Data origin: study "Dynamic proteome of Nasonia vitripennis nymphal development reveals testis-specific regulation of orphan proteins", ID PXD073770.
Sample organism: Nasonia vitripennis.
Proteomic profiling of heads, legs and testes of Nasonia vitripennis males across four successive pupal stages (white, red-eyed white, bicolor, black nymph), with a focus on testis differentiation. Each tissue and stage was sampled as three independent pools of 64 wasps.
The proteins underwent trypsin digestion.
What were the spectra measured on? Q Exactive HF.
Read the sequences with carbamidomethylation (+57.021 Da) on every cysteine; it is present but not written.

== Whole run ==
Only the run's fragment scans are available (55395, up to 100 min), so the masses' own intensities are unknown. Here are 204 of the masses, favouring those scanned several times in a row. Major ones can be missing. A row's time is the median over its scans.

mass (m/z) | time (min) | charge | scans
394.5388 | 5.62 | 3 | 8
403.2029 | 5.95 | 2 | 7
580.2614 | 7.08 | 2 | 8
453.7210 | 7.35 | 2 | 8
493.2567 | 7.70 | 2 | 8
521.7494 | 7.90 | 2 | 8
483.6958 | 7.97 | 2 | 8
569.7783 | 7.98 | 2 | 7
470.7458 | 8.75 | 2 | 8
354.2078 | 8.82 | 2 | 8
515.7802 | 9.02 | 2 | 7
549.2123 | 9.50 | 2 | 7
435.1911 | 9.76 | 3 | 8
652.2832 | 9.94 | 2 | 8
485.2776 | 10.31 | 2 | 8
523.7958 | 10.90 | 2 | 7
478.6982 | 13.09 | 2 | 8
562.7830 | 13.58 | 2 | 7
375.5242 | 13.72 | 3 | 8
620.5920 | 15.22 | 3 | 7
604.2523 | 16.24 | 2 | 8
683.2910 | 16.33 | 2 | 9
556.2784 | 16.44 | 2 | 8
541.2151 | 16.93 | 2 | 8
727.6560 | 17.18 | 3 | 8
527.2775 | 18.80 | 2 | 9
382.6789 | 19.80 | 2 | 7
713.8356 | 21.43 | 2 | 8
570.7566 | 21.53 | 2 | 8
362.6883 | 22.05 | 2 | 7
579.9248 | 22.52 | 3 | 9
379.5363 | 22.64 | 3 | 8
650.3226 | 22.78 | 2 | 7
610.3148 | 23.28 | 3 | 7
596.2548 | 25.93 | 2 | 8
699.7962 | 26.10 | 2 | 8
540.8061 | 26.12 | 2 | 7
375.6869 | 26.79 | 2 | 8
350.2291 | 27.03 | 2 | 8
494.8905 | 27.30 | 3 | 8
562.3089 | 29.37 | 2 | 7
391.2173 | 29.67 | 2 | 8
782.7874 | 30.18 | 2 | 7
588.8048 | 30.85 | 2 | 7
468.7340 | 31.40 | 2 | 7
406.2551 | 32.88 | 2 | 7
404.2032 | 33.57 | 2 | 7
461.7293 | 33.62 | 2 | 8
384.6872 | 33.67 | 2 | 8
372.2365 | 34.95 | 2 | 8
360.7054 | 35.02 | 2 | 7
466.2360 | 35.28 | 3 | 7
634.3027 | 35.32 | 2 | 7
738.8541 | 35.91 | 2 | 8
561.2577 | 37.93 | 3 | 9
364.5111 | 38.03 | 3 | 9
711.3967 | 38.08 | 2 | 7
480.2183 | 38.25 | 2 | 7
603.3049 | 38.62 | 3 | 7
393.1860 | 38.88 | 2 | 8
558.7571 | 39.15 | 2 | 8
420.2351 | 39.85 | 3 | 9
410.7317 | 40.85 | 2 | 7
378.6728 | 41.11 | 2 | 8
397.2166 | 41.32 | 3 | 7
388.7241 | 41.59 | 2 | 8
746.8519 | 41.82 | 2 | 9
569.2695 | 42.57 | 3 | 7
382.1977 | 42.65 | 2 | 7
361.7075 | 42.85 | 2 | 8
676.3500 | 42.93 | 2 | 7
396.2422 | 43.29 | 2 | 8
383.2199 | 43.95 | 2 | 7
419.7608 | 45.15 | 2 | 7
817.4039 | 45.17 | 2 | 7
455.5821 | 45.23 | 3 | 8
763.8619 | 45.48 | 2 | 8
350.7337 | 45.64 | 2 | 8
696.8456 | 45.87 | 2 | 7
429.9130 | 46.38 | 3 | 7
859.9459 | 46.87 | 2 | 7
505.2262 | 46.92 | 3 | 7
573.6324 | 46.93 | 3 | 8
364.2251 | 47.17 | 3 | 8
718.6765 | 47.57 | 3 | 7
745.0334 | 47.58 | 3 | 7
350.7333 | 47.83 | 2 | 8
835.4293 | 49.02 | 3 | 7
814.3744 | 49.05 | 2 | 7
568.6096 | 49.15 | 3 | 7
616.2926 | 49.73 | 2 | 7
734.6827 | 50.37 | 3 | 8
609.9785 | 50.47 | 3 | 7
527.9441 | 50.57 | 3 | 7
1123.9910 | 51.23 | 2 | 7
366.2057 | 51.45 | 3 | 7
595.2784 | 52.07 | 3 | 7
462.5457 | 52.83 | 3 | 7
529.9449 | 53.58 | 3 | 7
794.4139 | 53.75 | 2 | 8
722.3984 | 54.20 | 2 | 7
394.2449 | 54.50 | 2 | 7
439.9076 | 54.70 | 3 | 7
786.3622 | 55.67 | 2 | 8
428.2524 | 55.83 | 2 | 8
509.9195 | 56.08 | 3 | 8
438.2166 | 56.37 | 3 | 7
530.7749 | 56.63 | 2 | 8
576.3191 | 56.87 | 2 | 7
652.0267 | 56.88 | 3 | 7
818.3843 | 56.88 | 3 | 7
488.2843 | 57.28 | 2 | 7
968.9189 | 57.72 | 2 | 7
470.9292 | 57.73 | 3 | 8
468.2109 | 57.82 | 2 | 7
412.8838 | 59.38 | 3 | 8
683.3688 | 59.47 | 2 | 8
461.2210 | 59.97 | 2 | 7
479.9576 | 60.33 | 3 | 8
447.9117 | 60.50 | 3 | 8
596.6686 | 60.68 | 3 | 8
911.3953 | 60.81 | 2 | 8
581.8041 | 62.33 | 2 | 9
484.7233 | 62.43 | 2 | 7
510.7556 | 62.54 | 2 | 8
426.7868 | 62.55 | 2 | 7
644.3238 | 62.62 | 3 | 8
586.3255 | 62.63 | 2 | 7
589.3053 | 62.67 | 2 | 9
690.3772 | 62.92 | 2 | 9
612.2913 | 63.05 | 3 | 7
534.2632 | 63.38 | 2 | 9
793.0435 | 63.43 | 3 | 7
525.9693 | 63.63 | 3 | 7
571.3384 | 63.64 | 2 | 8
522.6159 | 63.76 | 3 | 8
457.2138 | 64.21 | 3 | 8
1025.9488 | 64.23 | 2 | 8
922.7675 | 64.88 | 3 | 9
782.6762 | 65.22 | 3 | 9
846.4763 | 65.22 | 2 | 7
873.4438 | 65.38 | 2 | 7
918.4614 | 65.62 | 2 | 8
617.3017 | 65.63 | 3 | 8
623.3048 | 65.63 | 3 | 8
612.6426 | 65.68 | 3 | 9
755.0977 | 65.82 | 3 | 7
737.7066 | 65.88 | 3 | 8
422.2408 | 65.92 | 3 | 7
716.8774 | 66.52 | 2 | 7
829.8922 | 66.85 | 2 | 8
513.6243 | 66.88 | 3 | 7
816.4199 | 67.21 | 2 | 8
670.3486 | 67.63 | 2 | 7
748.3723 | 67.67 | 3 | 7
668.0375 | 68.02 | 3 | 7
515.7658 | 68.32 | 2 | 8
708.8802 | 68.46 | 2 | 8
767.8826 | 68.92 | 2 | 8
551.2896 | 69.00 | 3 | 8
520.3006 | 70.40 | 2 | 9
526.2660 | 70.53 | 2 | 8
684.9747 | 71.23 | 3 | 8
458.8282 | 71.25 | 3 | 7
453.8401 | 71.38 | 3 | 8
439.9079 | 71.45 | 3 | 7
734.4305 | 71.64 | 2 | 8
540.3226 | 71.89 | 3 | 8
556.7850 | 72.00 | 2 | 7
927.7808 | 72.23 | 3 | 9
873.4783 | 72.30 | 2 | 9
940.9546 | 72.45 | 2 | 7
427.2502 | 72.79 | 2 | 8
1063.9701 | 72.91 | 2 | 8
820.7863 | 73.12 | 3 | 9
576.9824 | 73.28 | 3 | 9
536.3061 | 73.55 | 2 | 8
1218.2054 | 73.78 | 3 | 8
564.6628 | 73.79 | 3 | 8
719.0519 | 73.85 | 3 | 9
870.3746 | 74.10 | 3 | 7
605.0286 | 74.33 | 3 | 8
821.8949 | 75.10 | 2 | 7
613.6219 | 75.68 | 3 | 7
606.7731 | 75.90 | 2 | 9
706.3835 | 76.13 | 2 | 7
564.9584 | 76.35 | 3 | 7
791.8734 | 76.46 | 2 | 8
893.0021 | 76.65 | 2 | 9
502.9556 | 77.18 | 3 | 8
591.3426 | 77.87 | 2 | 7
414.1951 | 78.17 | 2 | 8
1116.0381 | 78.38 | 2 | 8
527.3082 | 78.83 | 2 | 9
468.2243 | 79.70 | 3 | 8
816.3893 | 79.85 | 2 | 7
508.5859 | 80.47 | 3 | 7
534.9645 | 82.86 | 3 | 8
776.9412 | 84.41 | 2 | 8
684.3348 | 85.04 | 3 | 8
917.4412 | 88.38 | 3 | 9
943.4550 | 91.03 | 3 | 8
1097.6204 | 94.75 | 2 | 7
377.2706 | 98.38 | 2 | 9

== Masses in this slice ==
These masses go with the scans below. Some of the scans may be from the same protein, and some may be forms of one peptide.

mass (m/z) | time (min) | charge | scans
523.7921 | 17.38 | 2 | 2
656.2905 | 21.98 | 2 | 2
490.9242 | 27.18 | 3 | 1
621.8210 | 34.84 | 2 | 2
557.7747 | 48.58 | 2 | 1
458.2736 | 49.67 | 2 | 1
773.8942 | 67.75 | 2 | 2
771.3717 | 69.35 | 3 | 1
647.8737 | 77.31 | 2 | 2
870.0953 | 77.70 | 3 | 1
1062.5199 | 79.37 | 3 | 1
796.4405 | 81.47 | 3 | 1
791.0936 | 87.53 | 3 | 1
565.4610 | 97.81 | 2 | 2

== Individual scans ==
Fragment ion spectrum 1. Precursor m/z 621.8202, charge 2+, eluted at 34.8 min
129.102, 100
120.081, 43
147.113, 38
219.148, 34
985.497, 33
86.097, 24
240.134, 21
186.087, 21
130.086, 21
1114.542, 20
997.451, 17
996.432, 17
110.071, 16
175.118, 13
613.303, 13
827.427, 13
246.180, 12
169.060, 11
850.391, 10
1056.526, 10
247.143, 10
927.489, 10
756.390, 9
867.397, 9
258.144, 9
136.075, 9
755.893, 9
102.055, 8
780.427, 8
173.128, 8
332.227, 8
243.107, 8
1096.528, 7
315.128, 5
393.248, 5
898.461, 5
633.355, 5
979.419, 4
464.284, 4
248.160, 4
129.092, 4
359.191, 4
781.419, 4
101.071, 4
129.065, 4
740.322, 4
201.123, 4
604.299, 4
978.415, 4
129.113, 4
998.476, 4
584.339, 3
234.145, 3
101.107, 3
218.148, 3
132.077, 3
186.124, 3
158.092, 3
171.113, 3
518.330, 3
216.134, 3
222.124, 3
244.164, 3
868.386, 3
Peptide call: KESAAYEAFVK
Conf.: almost certain
Not ruled out: none
Fragment annotation: 129.10 -> y1-18, 120.08 -> Imm-F, 147.11 -> y1, 219.15 -> FV-28 internal, 985.50 -> y9, 240.13 -> b2-18, 130.09 -> y1-17, 1114.54 -> y10, 997.45 -> b9, 613.30 -> prec-17(2+), 827.43 -> y7, 246.18 -> y2, 850.39 -> b8, 247.14 -> FV internal, 756.39 -> y6, 258.14 -> b2, 136.08 -> Imm-Y, 102.06 -> Imm-E, 1096.53 -> b10, 393.25 -> y3, 898.46 -> y8, 464.28 -> y4, 101.11 -> a1

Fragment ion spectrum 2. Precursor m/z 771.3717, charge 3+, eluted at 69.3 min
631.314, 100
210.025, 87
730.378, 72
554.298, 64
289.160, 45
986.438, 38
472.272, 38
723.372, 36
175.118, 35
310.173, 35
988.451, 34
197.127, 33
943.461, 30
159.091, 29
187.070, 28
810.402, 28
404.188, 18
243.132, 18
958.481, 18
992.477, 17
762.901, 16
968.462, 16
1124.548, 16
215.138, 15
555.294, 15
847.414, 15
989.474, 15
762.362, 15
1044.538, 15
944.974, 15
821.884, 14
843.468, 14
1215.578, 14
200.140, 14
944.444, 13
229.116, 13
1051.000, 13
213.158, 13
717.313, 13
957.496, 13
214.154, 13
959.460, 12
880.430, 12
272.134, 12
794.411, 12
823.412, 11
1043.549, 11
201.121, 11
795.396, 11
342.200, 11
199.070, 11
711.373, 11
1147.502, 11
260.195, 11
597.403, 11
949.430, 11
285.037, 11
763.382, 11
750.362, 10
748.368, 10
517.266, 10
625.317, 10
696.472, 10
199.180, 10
Peptide call: QIGEFYGATEGNSNLVNIDNR as its M+1 isotope
Conf.: highly likely
Not ruled out: none
Fragment annotation: 631.31 -> y5, 730.38 -> y6, 289.16 -> y2, 175.12 -> y1, 404.19 -> y3, 1044.54 -> y9, 843.47 -> y7, 1215.58 -> y11, 957.50 -> y8, 214.15 -> a2, 272.13 -> y2-17, 949.43 -> b9-18, 750.36 -> y14-17(2+), 517.27 -> y4

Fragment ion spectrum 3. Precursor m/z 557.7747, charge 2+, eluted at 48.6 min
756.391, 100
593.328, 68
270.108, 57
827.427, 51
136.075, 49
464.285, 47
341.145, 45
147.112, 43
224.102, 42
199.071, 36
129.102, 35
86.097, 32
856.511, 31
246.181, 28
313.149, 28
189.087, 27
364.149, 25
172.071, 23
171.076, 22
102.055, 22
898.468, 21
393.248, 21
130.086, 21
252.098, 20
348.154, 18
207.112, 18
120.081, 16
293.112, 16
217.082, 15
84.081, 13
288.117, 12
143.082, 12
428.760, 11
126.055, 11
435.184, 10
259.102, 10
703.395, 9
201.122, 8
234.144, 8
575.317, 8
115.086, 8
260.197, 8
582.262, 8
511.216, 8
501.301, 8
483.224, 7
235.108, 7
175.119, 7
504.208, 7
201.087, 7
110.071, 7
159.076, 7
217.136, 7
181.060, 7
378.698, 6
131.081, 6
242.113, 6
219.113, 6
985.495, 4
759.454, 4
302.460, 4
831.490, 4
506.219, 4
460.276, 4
Against scan 1, this peptide measures about 128.09 Da lighter. Recurring here: that scan's y1, y2, y3, y4, y6, y7, y8 and y9.
Peptide call: ESAAYEAFVK
Conf.: almost certain
Not ruled out: none
Fragment annotation: 756.39 -> y6, 593.33 -> y5, 270.11 -> b3-18, 827.43 -> y7, 136.08 -> Imm-Y, 464.29 -> y4, 341.15 -> b4-18, 147.11 -> y1, 199.07 -> b2-18, 129.10 -> y1-18, 246.18 -> y2, 189.09 -> a2, 364.15 -> AYE internal, 102.06 -> a1, 898.47 -> y8, 393.25 -> y3, 130.09 -> y1-17, 348.15 -> EAF internal, 207.11 -> AY-28 internal, 120.08 -> Imm-F, 293.11 -> YE internal, 217.08 -> b2, 84.08 -> Imm-K-17, 288.12 -> b3, 143.08 -> AA internal, 435.18 -> AAYE internal, 575.32 -> y5-18, 115.09 -> AA-28 internal, 511.22 -> YEAF internal, 235.11 -> AY internal, 504.21 -> b5-18, 201.09 -> EA internal, 159.08 -> SA internal, 378.70 -> y6(2+), 131.08 -> SA-28 internal, 219.11 -> AF internal, 985.50 -> y9

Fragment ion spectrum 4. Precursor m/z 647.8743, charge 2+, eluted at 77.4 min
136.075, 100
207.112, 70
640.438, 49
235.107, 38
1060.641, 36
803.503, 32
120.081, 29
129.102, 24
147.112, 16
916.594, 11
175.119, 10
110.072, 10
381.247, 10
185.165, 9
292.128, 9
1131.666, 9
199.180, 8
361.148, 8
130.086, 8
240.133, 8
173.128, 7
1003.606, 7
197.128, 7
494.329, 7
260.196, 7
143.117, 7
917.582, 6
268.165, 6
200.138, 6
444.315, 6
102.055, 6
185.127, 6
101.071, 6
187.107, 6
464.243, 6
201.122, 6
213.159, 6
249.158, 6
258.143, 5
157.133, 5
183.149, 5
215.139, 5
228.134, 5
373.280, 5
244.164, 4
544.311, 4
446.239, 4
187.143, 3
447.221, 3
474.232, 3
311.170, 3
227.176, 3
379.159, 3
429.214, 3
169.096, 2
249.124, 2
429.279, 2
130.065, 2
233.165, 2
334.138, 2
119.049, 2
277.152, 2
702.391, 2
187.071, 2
Peptide call: YAGSLYPVALLK
Conf.: almost certain
Not ruled out: none
Fragment annotation: 136.08 -> Imm-Y, 207.11 -> a2, 640.44 -> y6, 235.11 -> b2, 1060.64 -> y10, 803.50 -> y7, 129.10 -> y1-18, 147.11 -> y1, 916.59 -> y8, 381.25 -> PVAL internal, 292.13 -> b3, 1131.67 -> y11, 199.18 -> LL-28 internal, 361.15 -> b4-18, 130.09 -> y1-17, 240.13 -> GSL-18 internal, 173.13 -> SL-28 internal, 1003.61 -> y9, 197.13 -> PV internal, 494.33 -> PVALL internal, 260.20 -> y2, 268.17 -> PVA internal, 444.32 -> y4, 185.13 -> AL internal, 201.12 -> SL internal, 249.16 -> LY-28 internal, 258.14 -> GSL internal, 157.13 -> AL-28 internal, 373.28 -> y3, 474.23 -> b5-18, 227.18 -> LL internal, 379.16 -> b4, 277.15 -> LY internal

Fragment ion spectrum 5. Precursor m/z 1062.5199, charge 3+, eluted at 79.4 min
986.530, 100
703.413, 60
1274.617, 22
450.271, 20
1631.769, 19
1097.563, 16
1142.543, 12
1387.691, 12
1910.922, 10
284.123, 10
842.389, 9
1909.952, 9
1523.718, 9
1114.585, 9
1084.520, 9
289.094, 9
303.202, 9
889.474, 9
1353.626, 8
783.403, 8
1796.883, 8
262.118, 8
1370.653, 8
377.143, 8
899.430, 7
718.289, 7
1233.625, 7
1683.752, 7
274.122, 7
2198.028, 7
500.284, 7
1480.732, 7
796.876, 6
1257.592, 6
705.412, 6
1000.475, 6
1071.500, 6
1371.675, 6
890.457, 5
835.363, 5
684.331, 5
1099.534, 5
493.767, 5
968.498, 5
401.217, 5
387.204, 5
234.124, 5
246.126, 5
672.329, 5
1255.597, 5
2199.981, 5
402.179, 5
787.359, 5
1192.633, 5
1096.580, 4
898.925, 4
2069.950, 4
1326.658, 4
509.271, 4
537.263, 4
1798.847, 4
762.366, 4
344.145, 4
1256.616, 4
Peptide call: VDESTGEPIRGPDGLCILCQPGEPGVFVGK as its M+2 isotope
Conf.: almost certain
Not ruled out: none
Fragment annotation: 986.53 -> y10, 703.41 -> y7, 1274.62 -> y12, 450.27 -> y4, 1097.56 -> y11-17, 1387.69 -> y13, 284.12 -> GEP internal, 842.39 -> b16(2+), 1909.95 -> b18, 1523.72 -> b15, 1114.59 -> y11, 1084.52 -> b10, 289.09 -> CQ internal, 303.20 -> y3, 889.47 -> y9, 1353.63 -> b13, 1796.88 -> b17, 1370.65 -> y13-17, 899.43 -> b17(2+) M+1, 718.29 -> b7, 1233.63 -> y23(2+), 1683.75 -> b16, 274.12 -> LC internal, 2198.03 -> b20, 500.28 -> PGVFV internal, 1257.59 -> y12-17, 1099.53 -> b20(2+), 493.77 -> y10(2+), 401.22 -> PGVF internal, 387.20 -> LCI internal, 246.13 -> LC-28 internal, 402.18 -> LCQ internal, 1096.58 -> y11-18, 898.93 -> b17(2+), 2069.95 -> b19, 1326.66 -> y25(2+), 537.26 -> PGEPGV internal, 762.37 -> b15(2+), 344.15 -> b3, 1256.62 -> y12-18

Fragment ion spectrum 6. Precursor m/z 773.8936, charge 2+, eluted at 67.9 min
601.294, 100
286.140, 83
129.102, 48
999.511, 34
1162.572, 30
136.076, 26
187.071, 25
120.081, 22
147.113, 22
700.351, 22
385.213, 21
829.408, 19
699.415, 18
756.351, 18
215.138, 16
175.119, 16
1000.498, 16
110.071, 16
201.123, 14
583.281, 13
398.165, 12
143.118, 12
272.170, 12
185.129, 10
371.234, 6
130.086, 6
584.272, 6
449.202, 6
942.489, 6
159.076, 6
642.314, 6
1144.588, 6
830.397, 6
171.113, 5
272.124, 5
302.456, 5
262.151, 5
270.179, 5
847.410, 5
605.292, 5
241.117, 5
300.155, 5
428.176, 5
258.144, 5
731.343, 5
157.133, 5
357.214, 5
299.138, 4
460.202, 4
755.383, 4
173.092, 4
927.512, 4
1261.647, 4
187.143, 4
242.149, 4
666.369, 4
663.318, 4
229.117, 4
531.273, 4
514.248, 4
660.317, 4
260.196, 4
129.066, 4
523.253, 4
Peptide call: DAVVYGIEVPGNEGK
Conf.: almost certain
Not ruled out: none
Fragment annotation: 601.29 -> y6, 286.14 -> b3, 129.10 -> y1-18, 999.51 -> y10, 1162.57 -> y11, 136.08 -> Imm-Y, 187.07 -> b2, 147.11 -> y1, 385.21 -> b4, 829.41 -> y8, 201.12 -> EV-28 internal, 583.28 -> y6-18, 398.17 -> PGNE internal, 143.12 -> AV-28 internal, 130.09 -> y1-17, 584.27 -> y6-17, 942.49 -> y9, 159.08 -> a2, 171.11 -> AV internal, 270.18 -> AVV internal, 847.41 -> b8, 605.29 -> b6, 300.16 -> GIE internal, 258.14 -> a3, 357.21 -> a4, 1261.65 -> y12, 229.12 -> EV internal

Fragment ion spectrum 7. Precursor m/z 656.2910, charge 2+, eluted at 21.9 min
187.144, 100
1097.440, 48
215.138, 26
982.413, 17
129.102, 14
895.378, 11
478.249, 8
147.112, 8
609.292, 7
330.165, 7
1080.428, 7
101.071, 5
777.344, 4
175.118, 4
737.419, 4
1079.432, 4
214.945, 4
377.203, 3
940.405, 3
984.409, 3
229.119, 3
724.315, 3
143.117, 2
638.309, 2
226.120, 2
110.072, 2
Peptide call: TLDSGNDMTTEK
Conf.: almost certain
Not ruled out: none
Fragment annotation: 187.14 -> a2, 1097.44 -> y10, 215.14 -> b2, 982.41 -> y9, 129.10 -> y1-18, 895.38 -> y8, 478.25 -> y4, 147.11 -> y1, 609.29 -> y5, 330.17 -> b3, 1079.43 -> y10-18, 377.20 -> y3, 229.12 -> LD internal, 724.32 -> y6

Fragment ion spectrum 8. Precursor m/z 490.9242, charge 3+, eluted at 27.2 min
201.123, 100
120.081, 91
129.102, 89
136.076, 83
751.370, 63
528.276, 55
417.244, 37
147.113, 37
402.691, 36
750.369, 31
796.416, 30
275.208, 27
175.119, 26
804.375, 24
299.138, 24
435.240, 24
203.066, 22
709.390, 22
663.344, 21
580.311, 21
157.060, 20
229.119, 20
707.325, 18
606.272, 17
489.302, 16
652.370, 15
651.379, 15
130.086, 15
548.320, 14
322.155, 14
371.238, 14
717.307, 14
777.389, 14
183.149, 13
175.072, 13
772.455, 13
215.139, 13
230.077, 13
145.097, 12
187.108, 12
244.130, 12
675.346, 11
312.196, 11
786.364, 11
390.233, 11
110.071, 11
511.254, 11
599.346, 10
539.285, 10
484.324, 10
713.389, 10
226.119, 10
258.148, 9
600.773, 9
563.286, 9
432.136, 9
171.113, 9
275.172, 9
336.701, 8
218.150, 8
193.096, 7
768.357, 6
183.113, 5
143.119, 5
Peptide call: KAVNDFSGYVDKK
Conf.: almost certain
Not ruled out: none
Fragment annotation: 120.08 -> Imm-F, 129.10 -> y1-18, 136.08 -> Imm-Y, 528.28 -> b5, 147.11 -> y1, 796.42 -> y7, 275.21 -> y2, 709.39 -> y6, 489.30 -> y4, 652.37 -> y5, 130.09 -> y1-17, 187.11 -> y3-17(2+), 675.35 -> b6, 390.23 -> y3, 511.25 -> b5-17, 183.11 -> b2-17

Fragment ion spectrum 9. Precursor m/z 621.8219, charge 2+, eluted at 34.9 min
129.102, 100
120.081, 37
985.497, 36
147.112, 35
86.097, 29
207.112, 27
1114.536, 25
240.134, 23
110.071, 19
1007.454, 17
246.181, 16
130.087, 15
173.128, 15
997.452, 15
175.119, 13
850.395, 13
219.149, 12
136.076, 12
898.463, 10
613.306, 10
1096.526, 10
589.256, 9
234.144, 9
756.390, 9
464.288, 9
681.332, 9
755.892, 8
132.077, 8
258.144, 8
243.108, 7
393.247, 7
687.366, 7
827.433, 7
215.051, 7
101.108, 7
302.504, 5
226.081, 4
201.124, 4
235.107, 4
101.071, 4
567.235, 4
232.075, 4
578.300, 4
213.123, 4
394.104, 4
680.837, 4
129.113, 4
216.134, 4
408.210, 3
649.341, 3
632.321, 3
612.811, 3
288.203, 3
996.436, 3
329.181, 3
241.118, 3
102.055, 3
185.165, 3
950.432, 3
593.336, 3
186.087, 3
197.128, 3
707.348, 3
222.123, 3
The same precursor as scan 1 and at about the same time. The peaks in common include that scan's y2, y3, y4, y6, y7, y8, y9 and y10.
Peptide call: KESAAYEAFVK
Conf.: almost certain
Not ruled out: none
Fragment annotation: 129.10 -> y1-18, 120.08 -> Imm-F, 985.50 -> y9, 147.11 -> y1, 207.11 -> AY-28 internal, 1114.54 -> y10, 240.13 -> b2-18, 246.18 -> y2, 130.09 -> y1-17, 997.45 -> b9, 850.40 -> b8, 136.08 -> Imm-Y, 898.46 -> y8, 613.31 -> prec-17(2+), 1096.53 -> b10, 756.39 -> y6, 464.29 -> y4, 258.14 -> b2, 393.25 -> y3, 827.43 -> y7, 101.11 -> a1, 235.11 -> AY internal, 612.81 -> prec-18(2+), 241.12 -> b2-17, 102.06 -> Imm-E, 593.34 -> y5

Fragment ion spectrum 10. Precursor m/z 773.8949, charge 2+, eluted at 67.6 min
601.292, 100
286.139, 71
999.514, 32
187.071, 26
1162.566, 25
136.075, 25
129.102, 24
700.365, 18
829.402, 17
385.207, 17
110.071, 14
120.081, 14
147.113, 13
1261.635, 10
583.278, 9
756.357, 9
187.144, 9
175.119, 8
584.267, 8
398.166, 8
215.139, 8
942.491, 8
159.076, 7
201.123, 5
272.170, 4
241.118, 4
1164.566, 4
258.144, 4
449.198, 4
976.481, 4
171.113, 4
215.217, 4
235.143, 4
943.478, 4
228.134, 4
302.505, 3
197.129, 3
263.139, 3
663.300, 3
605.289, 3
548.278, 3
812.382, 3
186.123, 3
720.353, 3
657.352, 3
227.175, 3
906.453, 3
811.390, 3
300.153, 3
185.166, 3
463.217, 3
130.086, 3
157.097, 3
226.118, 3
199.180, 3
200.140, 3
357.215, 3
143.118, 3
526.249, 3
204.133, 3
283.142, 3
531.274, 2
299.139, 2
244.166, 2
Same precursor as scan 6 and at about the same time. The peaks in common include that scan's b6, y1, y6, y8, y9, y10, y11 and y12.
Peptide call: DAVVYGIEVPGNEGK
Conf.: almost certain
Not ruled out: none
Fragment annotation: 601.29 -> y6, 286.14 -> b3, 999.51 -> y10, 187.07 -> b2, 1162.57 -> y11, 136.08 -> Imm-Y, 129.10 -> y1-18, 700.37 -> y7, 829.40 -> y8, 385.21 -> b4, 147.11 -> y1, 1261.64 -> y12, 583.28 -> y6-18, 584.27 -> y6-17, 398.17 -> PGNE internal, 942.49 -> y9, 159.08 -> a2, 258.14 -> a3, 171.11 -> AV internal, 235.14 -> VY-28 internal, 197.13 -> VP internal, 263.14 -> VY internal, 605.29 -> b6, 548.28 -> b5, 812.38 -> y8-17, 186.12 -> y2-18, 811.39 -> y8-18, 300.15 -> GIE internal, 463.22 -> YGIE internal, 130.09 -> y1-17, 357.22 -> a4, 143.12 -> AV-28 internal, 204.13 -> y2

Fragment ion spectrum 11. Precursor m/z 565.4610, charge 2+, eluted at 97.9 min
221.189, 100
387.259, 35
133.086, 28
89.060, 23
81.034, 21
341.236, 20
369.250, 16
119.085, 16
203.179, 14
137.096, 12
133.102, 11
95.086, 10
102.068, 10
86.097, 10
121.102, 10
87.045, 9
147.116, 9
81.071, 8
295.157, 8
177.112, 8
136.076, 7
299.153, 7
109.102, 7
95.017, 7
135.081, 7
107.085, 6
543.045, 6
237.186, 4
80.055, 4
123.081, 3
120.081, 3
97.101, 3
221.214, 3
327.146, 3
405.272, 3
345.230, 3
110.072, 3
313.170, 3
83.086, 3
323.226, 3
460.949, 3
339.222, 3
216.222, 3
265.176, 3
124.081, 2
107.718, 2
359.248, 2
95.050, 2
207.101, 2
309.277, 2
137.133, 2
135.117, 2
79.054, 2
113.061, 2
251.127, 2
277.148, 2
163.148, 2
Peptide call: unidentified

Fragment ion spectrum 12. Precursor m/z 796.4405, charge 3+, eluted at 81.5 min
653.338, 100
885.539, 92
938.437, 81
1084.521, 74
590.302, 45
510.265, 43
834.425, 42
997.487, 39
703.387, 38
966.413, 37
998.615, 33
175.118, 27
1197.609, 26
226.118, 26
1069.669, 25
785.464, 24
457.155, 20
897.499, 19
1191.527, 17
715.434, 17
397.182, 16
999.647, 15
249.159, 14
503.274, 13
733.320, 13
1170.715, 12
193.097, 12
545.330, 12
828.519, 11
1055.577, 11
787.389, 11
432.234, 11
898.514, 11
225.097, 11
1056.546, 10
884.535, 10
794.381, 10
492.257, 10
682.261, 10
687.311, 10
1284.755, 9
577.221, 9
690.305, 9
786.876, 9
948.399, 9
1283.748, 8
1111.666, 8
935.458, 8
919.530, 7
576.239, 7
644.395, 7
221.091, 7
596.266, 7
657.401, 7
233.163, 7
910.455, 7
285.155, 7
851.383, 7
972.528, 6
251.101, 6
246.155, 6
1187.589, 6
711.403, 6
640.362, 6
Peptide call: IYDSLPLYHTAGGIVGAGQALLR as its M+2 isotope
Conf.: more likely than not
Not ruled out: none
Fragment annotation: 885.54 -> y9 M+1, 175.12 -> y1, 785.46 -> y8, 897.50 -> y18(2+), 249.16 -> a2, 884.54 -> y9, 1284.76 -> y14 M+1, 1283.75 -> y14, 1111.67 -> y12, 657.40 -> y6, 711.40 -> y7-17

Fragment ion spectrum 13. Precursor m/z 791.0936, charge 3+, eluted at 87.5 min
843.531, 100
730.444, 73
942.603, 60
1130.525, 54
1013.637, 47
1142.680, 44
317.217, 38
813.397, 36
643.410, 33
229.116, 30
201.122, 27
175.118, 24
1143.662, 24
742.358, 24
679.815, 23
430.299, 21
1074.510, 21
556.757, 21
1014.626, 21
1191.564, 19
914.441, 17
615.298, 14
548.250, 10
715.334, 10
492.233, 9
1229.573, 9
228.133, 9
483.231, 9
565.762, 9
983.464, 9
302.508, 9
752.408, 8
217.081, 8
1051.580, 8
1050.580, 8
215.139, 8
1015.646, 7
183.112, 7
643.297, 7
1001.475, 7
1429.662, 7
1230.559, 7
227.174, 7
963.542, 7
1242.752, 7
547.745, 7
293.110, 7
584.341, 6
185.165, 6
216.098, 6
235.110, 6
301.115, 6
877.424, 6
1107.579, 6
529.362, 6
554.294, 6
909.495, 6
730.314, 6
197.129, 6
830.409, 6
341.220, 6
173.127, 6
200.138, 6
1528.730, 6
Peptide call: WRGENVATSEVEAVISNVIGLK
Conf.: almost certain
Not ruled out: none
Fragment annotation: 843.53 -> y8, 730.44 -> y7, 942.60 -> y9, 1130.53 -> b10, 1013.64 -> y10, 1142.68 -> y11, 317.22 -> y3, 813.40 -> b7, 643.41 -> y6, 229.12 -> EV internal, 201.12 -> IS internal, 742.36 -> b6, 679.82 -> b12(2+), 430.30 -> y4, 556.76 -> b10-18(2+), 914.44 -> b8, 615.30 -> b11(2+), 715.33 -> b13(2+), 492.23 -> b9-18(2+), 1229.57 -> b11, 565.76 -> b10(2+), 983.46 -> b9-18, 217.08 -> SE internal, 183.11 -> IS-18 internal, 643.30 -> b5, 1001.48 -> b9, 1429.66 -> b13, 301.12 -> GEN internal, 529.36 -> y5, 173.13 -> IS-28 internal, 1528.73 -> b14

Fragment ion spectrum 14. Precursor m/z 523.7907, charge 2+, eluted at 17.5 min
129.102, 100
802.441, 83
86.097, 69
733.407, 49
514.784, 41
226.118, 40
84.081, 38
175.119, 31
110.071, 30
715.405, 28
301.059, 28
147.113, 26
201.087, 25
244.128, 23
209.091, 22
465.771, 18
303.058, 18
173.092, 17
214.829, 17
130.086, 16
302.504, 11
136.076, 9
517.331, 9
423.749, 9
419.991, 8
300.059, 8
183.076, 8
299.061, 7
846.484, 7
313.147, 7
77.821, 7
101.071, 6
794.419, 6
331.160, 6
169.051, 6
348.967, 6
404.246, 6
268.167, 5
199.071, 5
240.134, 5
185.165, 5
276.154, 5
Peptide call: EAISEIKEK
Conf.: almost certain
Not ruled out: none
Fragment annotation: 129.10 -> y1-18, 86.10 -> Imm-L/I, 733.41 -> y6, 514.78 -> prec-18(2+), 84.08 -> Imm-K-17, 715.41 -> y6-18, 147.11 -> y1, 201.09 -> b2, 173.09 -> a2, 130.09 -> y1-17, 517.33 -> y4, 423.75 -> y7(2+), 183.08 -> b2-18, 846.48 -> y7, 404.25 -> y3, 276.15 -> y2

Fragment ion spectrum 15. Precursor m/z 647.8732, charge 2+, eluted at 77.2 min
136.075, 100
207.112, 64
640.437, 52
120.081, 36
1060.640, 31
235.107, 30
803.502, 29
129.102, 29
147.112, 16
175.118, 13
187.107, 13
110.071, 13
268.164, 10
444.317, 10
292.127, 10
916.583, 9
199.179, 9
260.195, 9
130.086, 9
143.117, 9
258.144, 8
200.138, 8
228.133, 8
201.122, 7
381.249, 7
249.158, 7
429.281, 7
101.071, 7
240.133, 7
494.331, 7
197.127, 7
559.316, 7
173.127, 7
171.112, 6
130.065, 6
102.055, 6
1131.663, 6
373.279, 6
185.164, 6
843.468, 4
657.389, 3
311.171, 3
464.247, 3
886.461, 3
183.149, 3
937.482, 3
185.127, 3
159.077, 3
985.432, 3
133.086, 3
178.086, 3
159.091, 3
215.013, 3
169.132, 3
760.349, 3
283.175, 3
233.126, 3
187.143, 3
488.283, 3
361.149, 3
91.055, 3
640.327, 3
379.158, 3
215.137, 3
Same precursor as scan 4 and at about the same time. The peaks in common include that scan's y2, y3, y4, y6, y7, y8, y10 and y11.
Peptide call: YAGSLYPVALLK
Conf.: almost certain
Not ruled out: none
Fragment annotation: 136.08 -> Imm-Y, 207.11 -> a2, 640.44 -> y6, 1060.64 -> y10, 235.11 -> b2, 803.50 -> y7, 129.10 -> y1-18, 147.11 -> y1, 268.16 -> PVA internal, 444.32 -> y4, 292.13 -> b3, 916.58 -> y8, 260.20 -> y2, 130.09 -> y1-17, 143.12 -> VA-28 internal, 258.14 -> GSL internal, 201.12 -> SL internal, 381.25 -> PVAL internal, 240.13 -> GSL-18 internal, 494.33 -> PVALL internal, 197.13 -> PV internal, 173.13 -> SL-28 internal, 171.11 -> VA internal, 1131.66 -> y11, 373.28 -> y3, 185.13 -> AL internal, 169.13 -> PV-28 internal, 361.15 -> b4-18, 379.16 -> b4

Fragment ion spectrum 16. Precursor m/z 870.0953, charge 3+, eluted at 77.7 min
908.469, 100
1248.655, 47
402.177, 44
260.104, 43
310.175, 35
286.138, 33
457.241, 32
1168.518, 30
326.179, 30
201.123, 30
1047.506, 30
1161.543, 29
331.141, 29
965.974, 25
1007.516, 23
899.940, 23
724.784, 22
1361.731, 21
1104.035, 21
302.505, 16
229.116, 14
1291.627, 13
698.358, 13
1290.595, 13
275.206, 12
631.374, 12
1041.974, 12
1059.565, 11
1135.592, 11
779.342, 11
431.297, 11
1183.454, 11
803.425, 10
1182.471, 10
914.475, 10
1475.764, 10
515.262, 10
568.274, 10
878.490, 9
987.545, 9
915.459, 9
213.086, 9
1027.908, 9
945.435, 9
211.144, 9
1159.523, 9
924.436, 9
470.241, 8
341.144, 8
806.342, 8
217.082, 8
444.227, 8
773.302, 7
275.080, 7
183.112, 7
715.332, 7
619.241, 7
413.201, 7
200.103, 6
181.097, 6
Peptide call: AGMAAIYDPDQNINFNELAEGVKK
Conf.: almost certain
Not ruled out: none
Fragment annotation: 908.47 -> y16(2+), 1248.66 -> y11, 402.18 -> b5, 260.10 -> b3, 286.14 -> EGV internal, 1047.51 -> y18(2+), 331.14 -> b4, 965.97 -> y17(2+), 899.94 -> y16-17(2+), 1361.73 -> y12, 1104.04 -> y19(2+), 275.21 -> y2, 631.37 -> y6, 431.30 -> y4, 1475.76 -> y13, 515.26 -> b6, 987.55 -> y9, 213.09 -> DP internal, 341.14 -> PDQ internal

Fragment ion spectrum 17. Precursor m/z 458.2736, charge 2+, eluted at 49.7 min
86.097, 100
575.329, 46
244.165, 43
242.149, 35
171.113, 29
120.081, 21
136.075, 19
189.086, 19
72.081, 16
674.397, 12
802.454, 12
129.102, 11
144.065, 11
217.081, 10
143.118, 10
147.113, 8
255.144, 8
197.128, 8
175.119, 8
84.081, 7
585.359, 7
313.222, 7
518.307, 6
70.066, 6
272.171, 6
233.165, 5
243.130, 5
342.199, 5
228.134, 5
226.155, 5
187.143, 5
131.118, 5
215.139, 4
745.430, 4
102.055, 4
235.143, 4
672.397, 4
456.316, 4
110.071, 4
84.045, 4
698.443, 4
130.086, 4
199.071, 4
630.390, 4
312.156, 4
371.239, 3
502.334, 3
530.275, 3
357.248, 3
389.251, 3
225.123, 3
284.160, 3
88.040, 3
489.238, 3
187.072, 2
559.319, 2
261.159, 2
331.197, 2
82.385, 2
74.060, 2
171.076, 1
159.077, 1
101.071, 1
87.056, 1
Peptide call: IGAVGFVPR
Conf.: almost certain
Not ruled out: none
Fragment annotation: 86.10 -> Imm-L/I, 575.33 -> y5, 242.15 -> b3, 171.11 -> b2, 120.08 -> Imm-F, 72.08 -> Imm-V, 674.40 -> y6, 802.45 -> y8, 143.12 -> a2, 255.14 -> y2-17, 197.13 -> VP internal, 175.12 -> y1, 518.31 -> y4, 70.07 -> Imm-P, 272.17 -> y2, 228.13 -> GAV internal, 745.43 -> y7, 371.24 -> y3

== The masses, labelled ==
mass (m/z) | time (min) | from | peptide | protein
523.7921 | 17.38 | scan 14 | EAISEIKEK | Very long-chain fatty acid transport protein (A0A7M7H2M5)
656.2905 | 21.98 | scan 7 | TLDSGNDMTTEK | ethanolamine-phosphate cytidylyltransferase (A0A7M7G492)
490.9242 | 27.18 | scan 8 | KAVNDFSGYVDKK | Very long-chain fatty acid transport protein (A0A7M7H2M5)
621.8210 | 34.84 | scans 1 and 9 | KESAAYEAFVK | ethanolamine-phosphate cytidylyltransferase (A0A7M7G492)
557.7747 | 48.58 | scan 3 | ESAAYEAFVK | ethanolamine-phosphate cytidylyltransferase (A0A7M7G492)
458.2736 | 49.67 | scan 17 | IGAVGFVPR | Very long-chain fatty acid transport protein (A0A7M7H2M5)
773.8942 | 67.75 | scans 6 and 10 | DAVVYGIEVPGNEGK | Very long-chain fatty acid transport protein (A0A7M7H2M5)
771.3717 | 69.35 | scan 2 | QIGEFYGATEGNSNLVNIDNR as its M+1 isotope | Very long-chain fatty acid transport protein (A0A7M7H2M5)
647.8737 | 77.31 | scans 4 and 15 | YAGSLYPVALLK | Very long-chain fatty acid transport protein (A0A7M7H2M5)
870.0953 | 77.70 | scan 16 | AGMAAIYDPDQNINFNELAEGVKK | Very long-chain fatty acid transport protein (A0A7M7H2M5)
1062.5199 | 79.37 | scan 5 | VDESTGEPIRGPDGLCILCQPGEPGVFVGK as its M+2 isotope | Very long-chain fatty acid transport protein (A0A7M7H2M5)
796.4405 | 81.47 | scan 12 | IYDSLPLYHTAGGIVGAGQALLR as its M+2 isotope (uncertain) | Very long-chain fatty acid transport protein (A0A7M7H2M5), if the peptide is right
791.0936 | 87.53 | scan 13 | WRGENVATSEVEAVISNVIGLK | Very long-chain fatty acid transport protein (A0A7M7H2M5)
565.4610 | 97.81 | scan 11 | unlabelled | -

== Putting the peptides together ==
- Scans 1, 3, 7 and 9: 3 peptides of ethanolamine-phosphate cytidylyltransferase (100117898, A0A7M7G492). These scans cover residues 317-328 and 350-360 of its 364 residues.
- Scans 2, 4, 5, 6, 8, 10, 13, 14, 15, 16 and 17: 9 peptides of Very long-chain fatty acid transport protein (100119540, A0A7M7H2M5). These scans cover residues 171-179, 366-437, 442-454 and 498-558 of its 629 residues. Scan 12 may belong here too.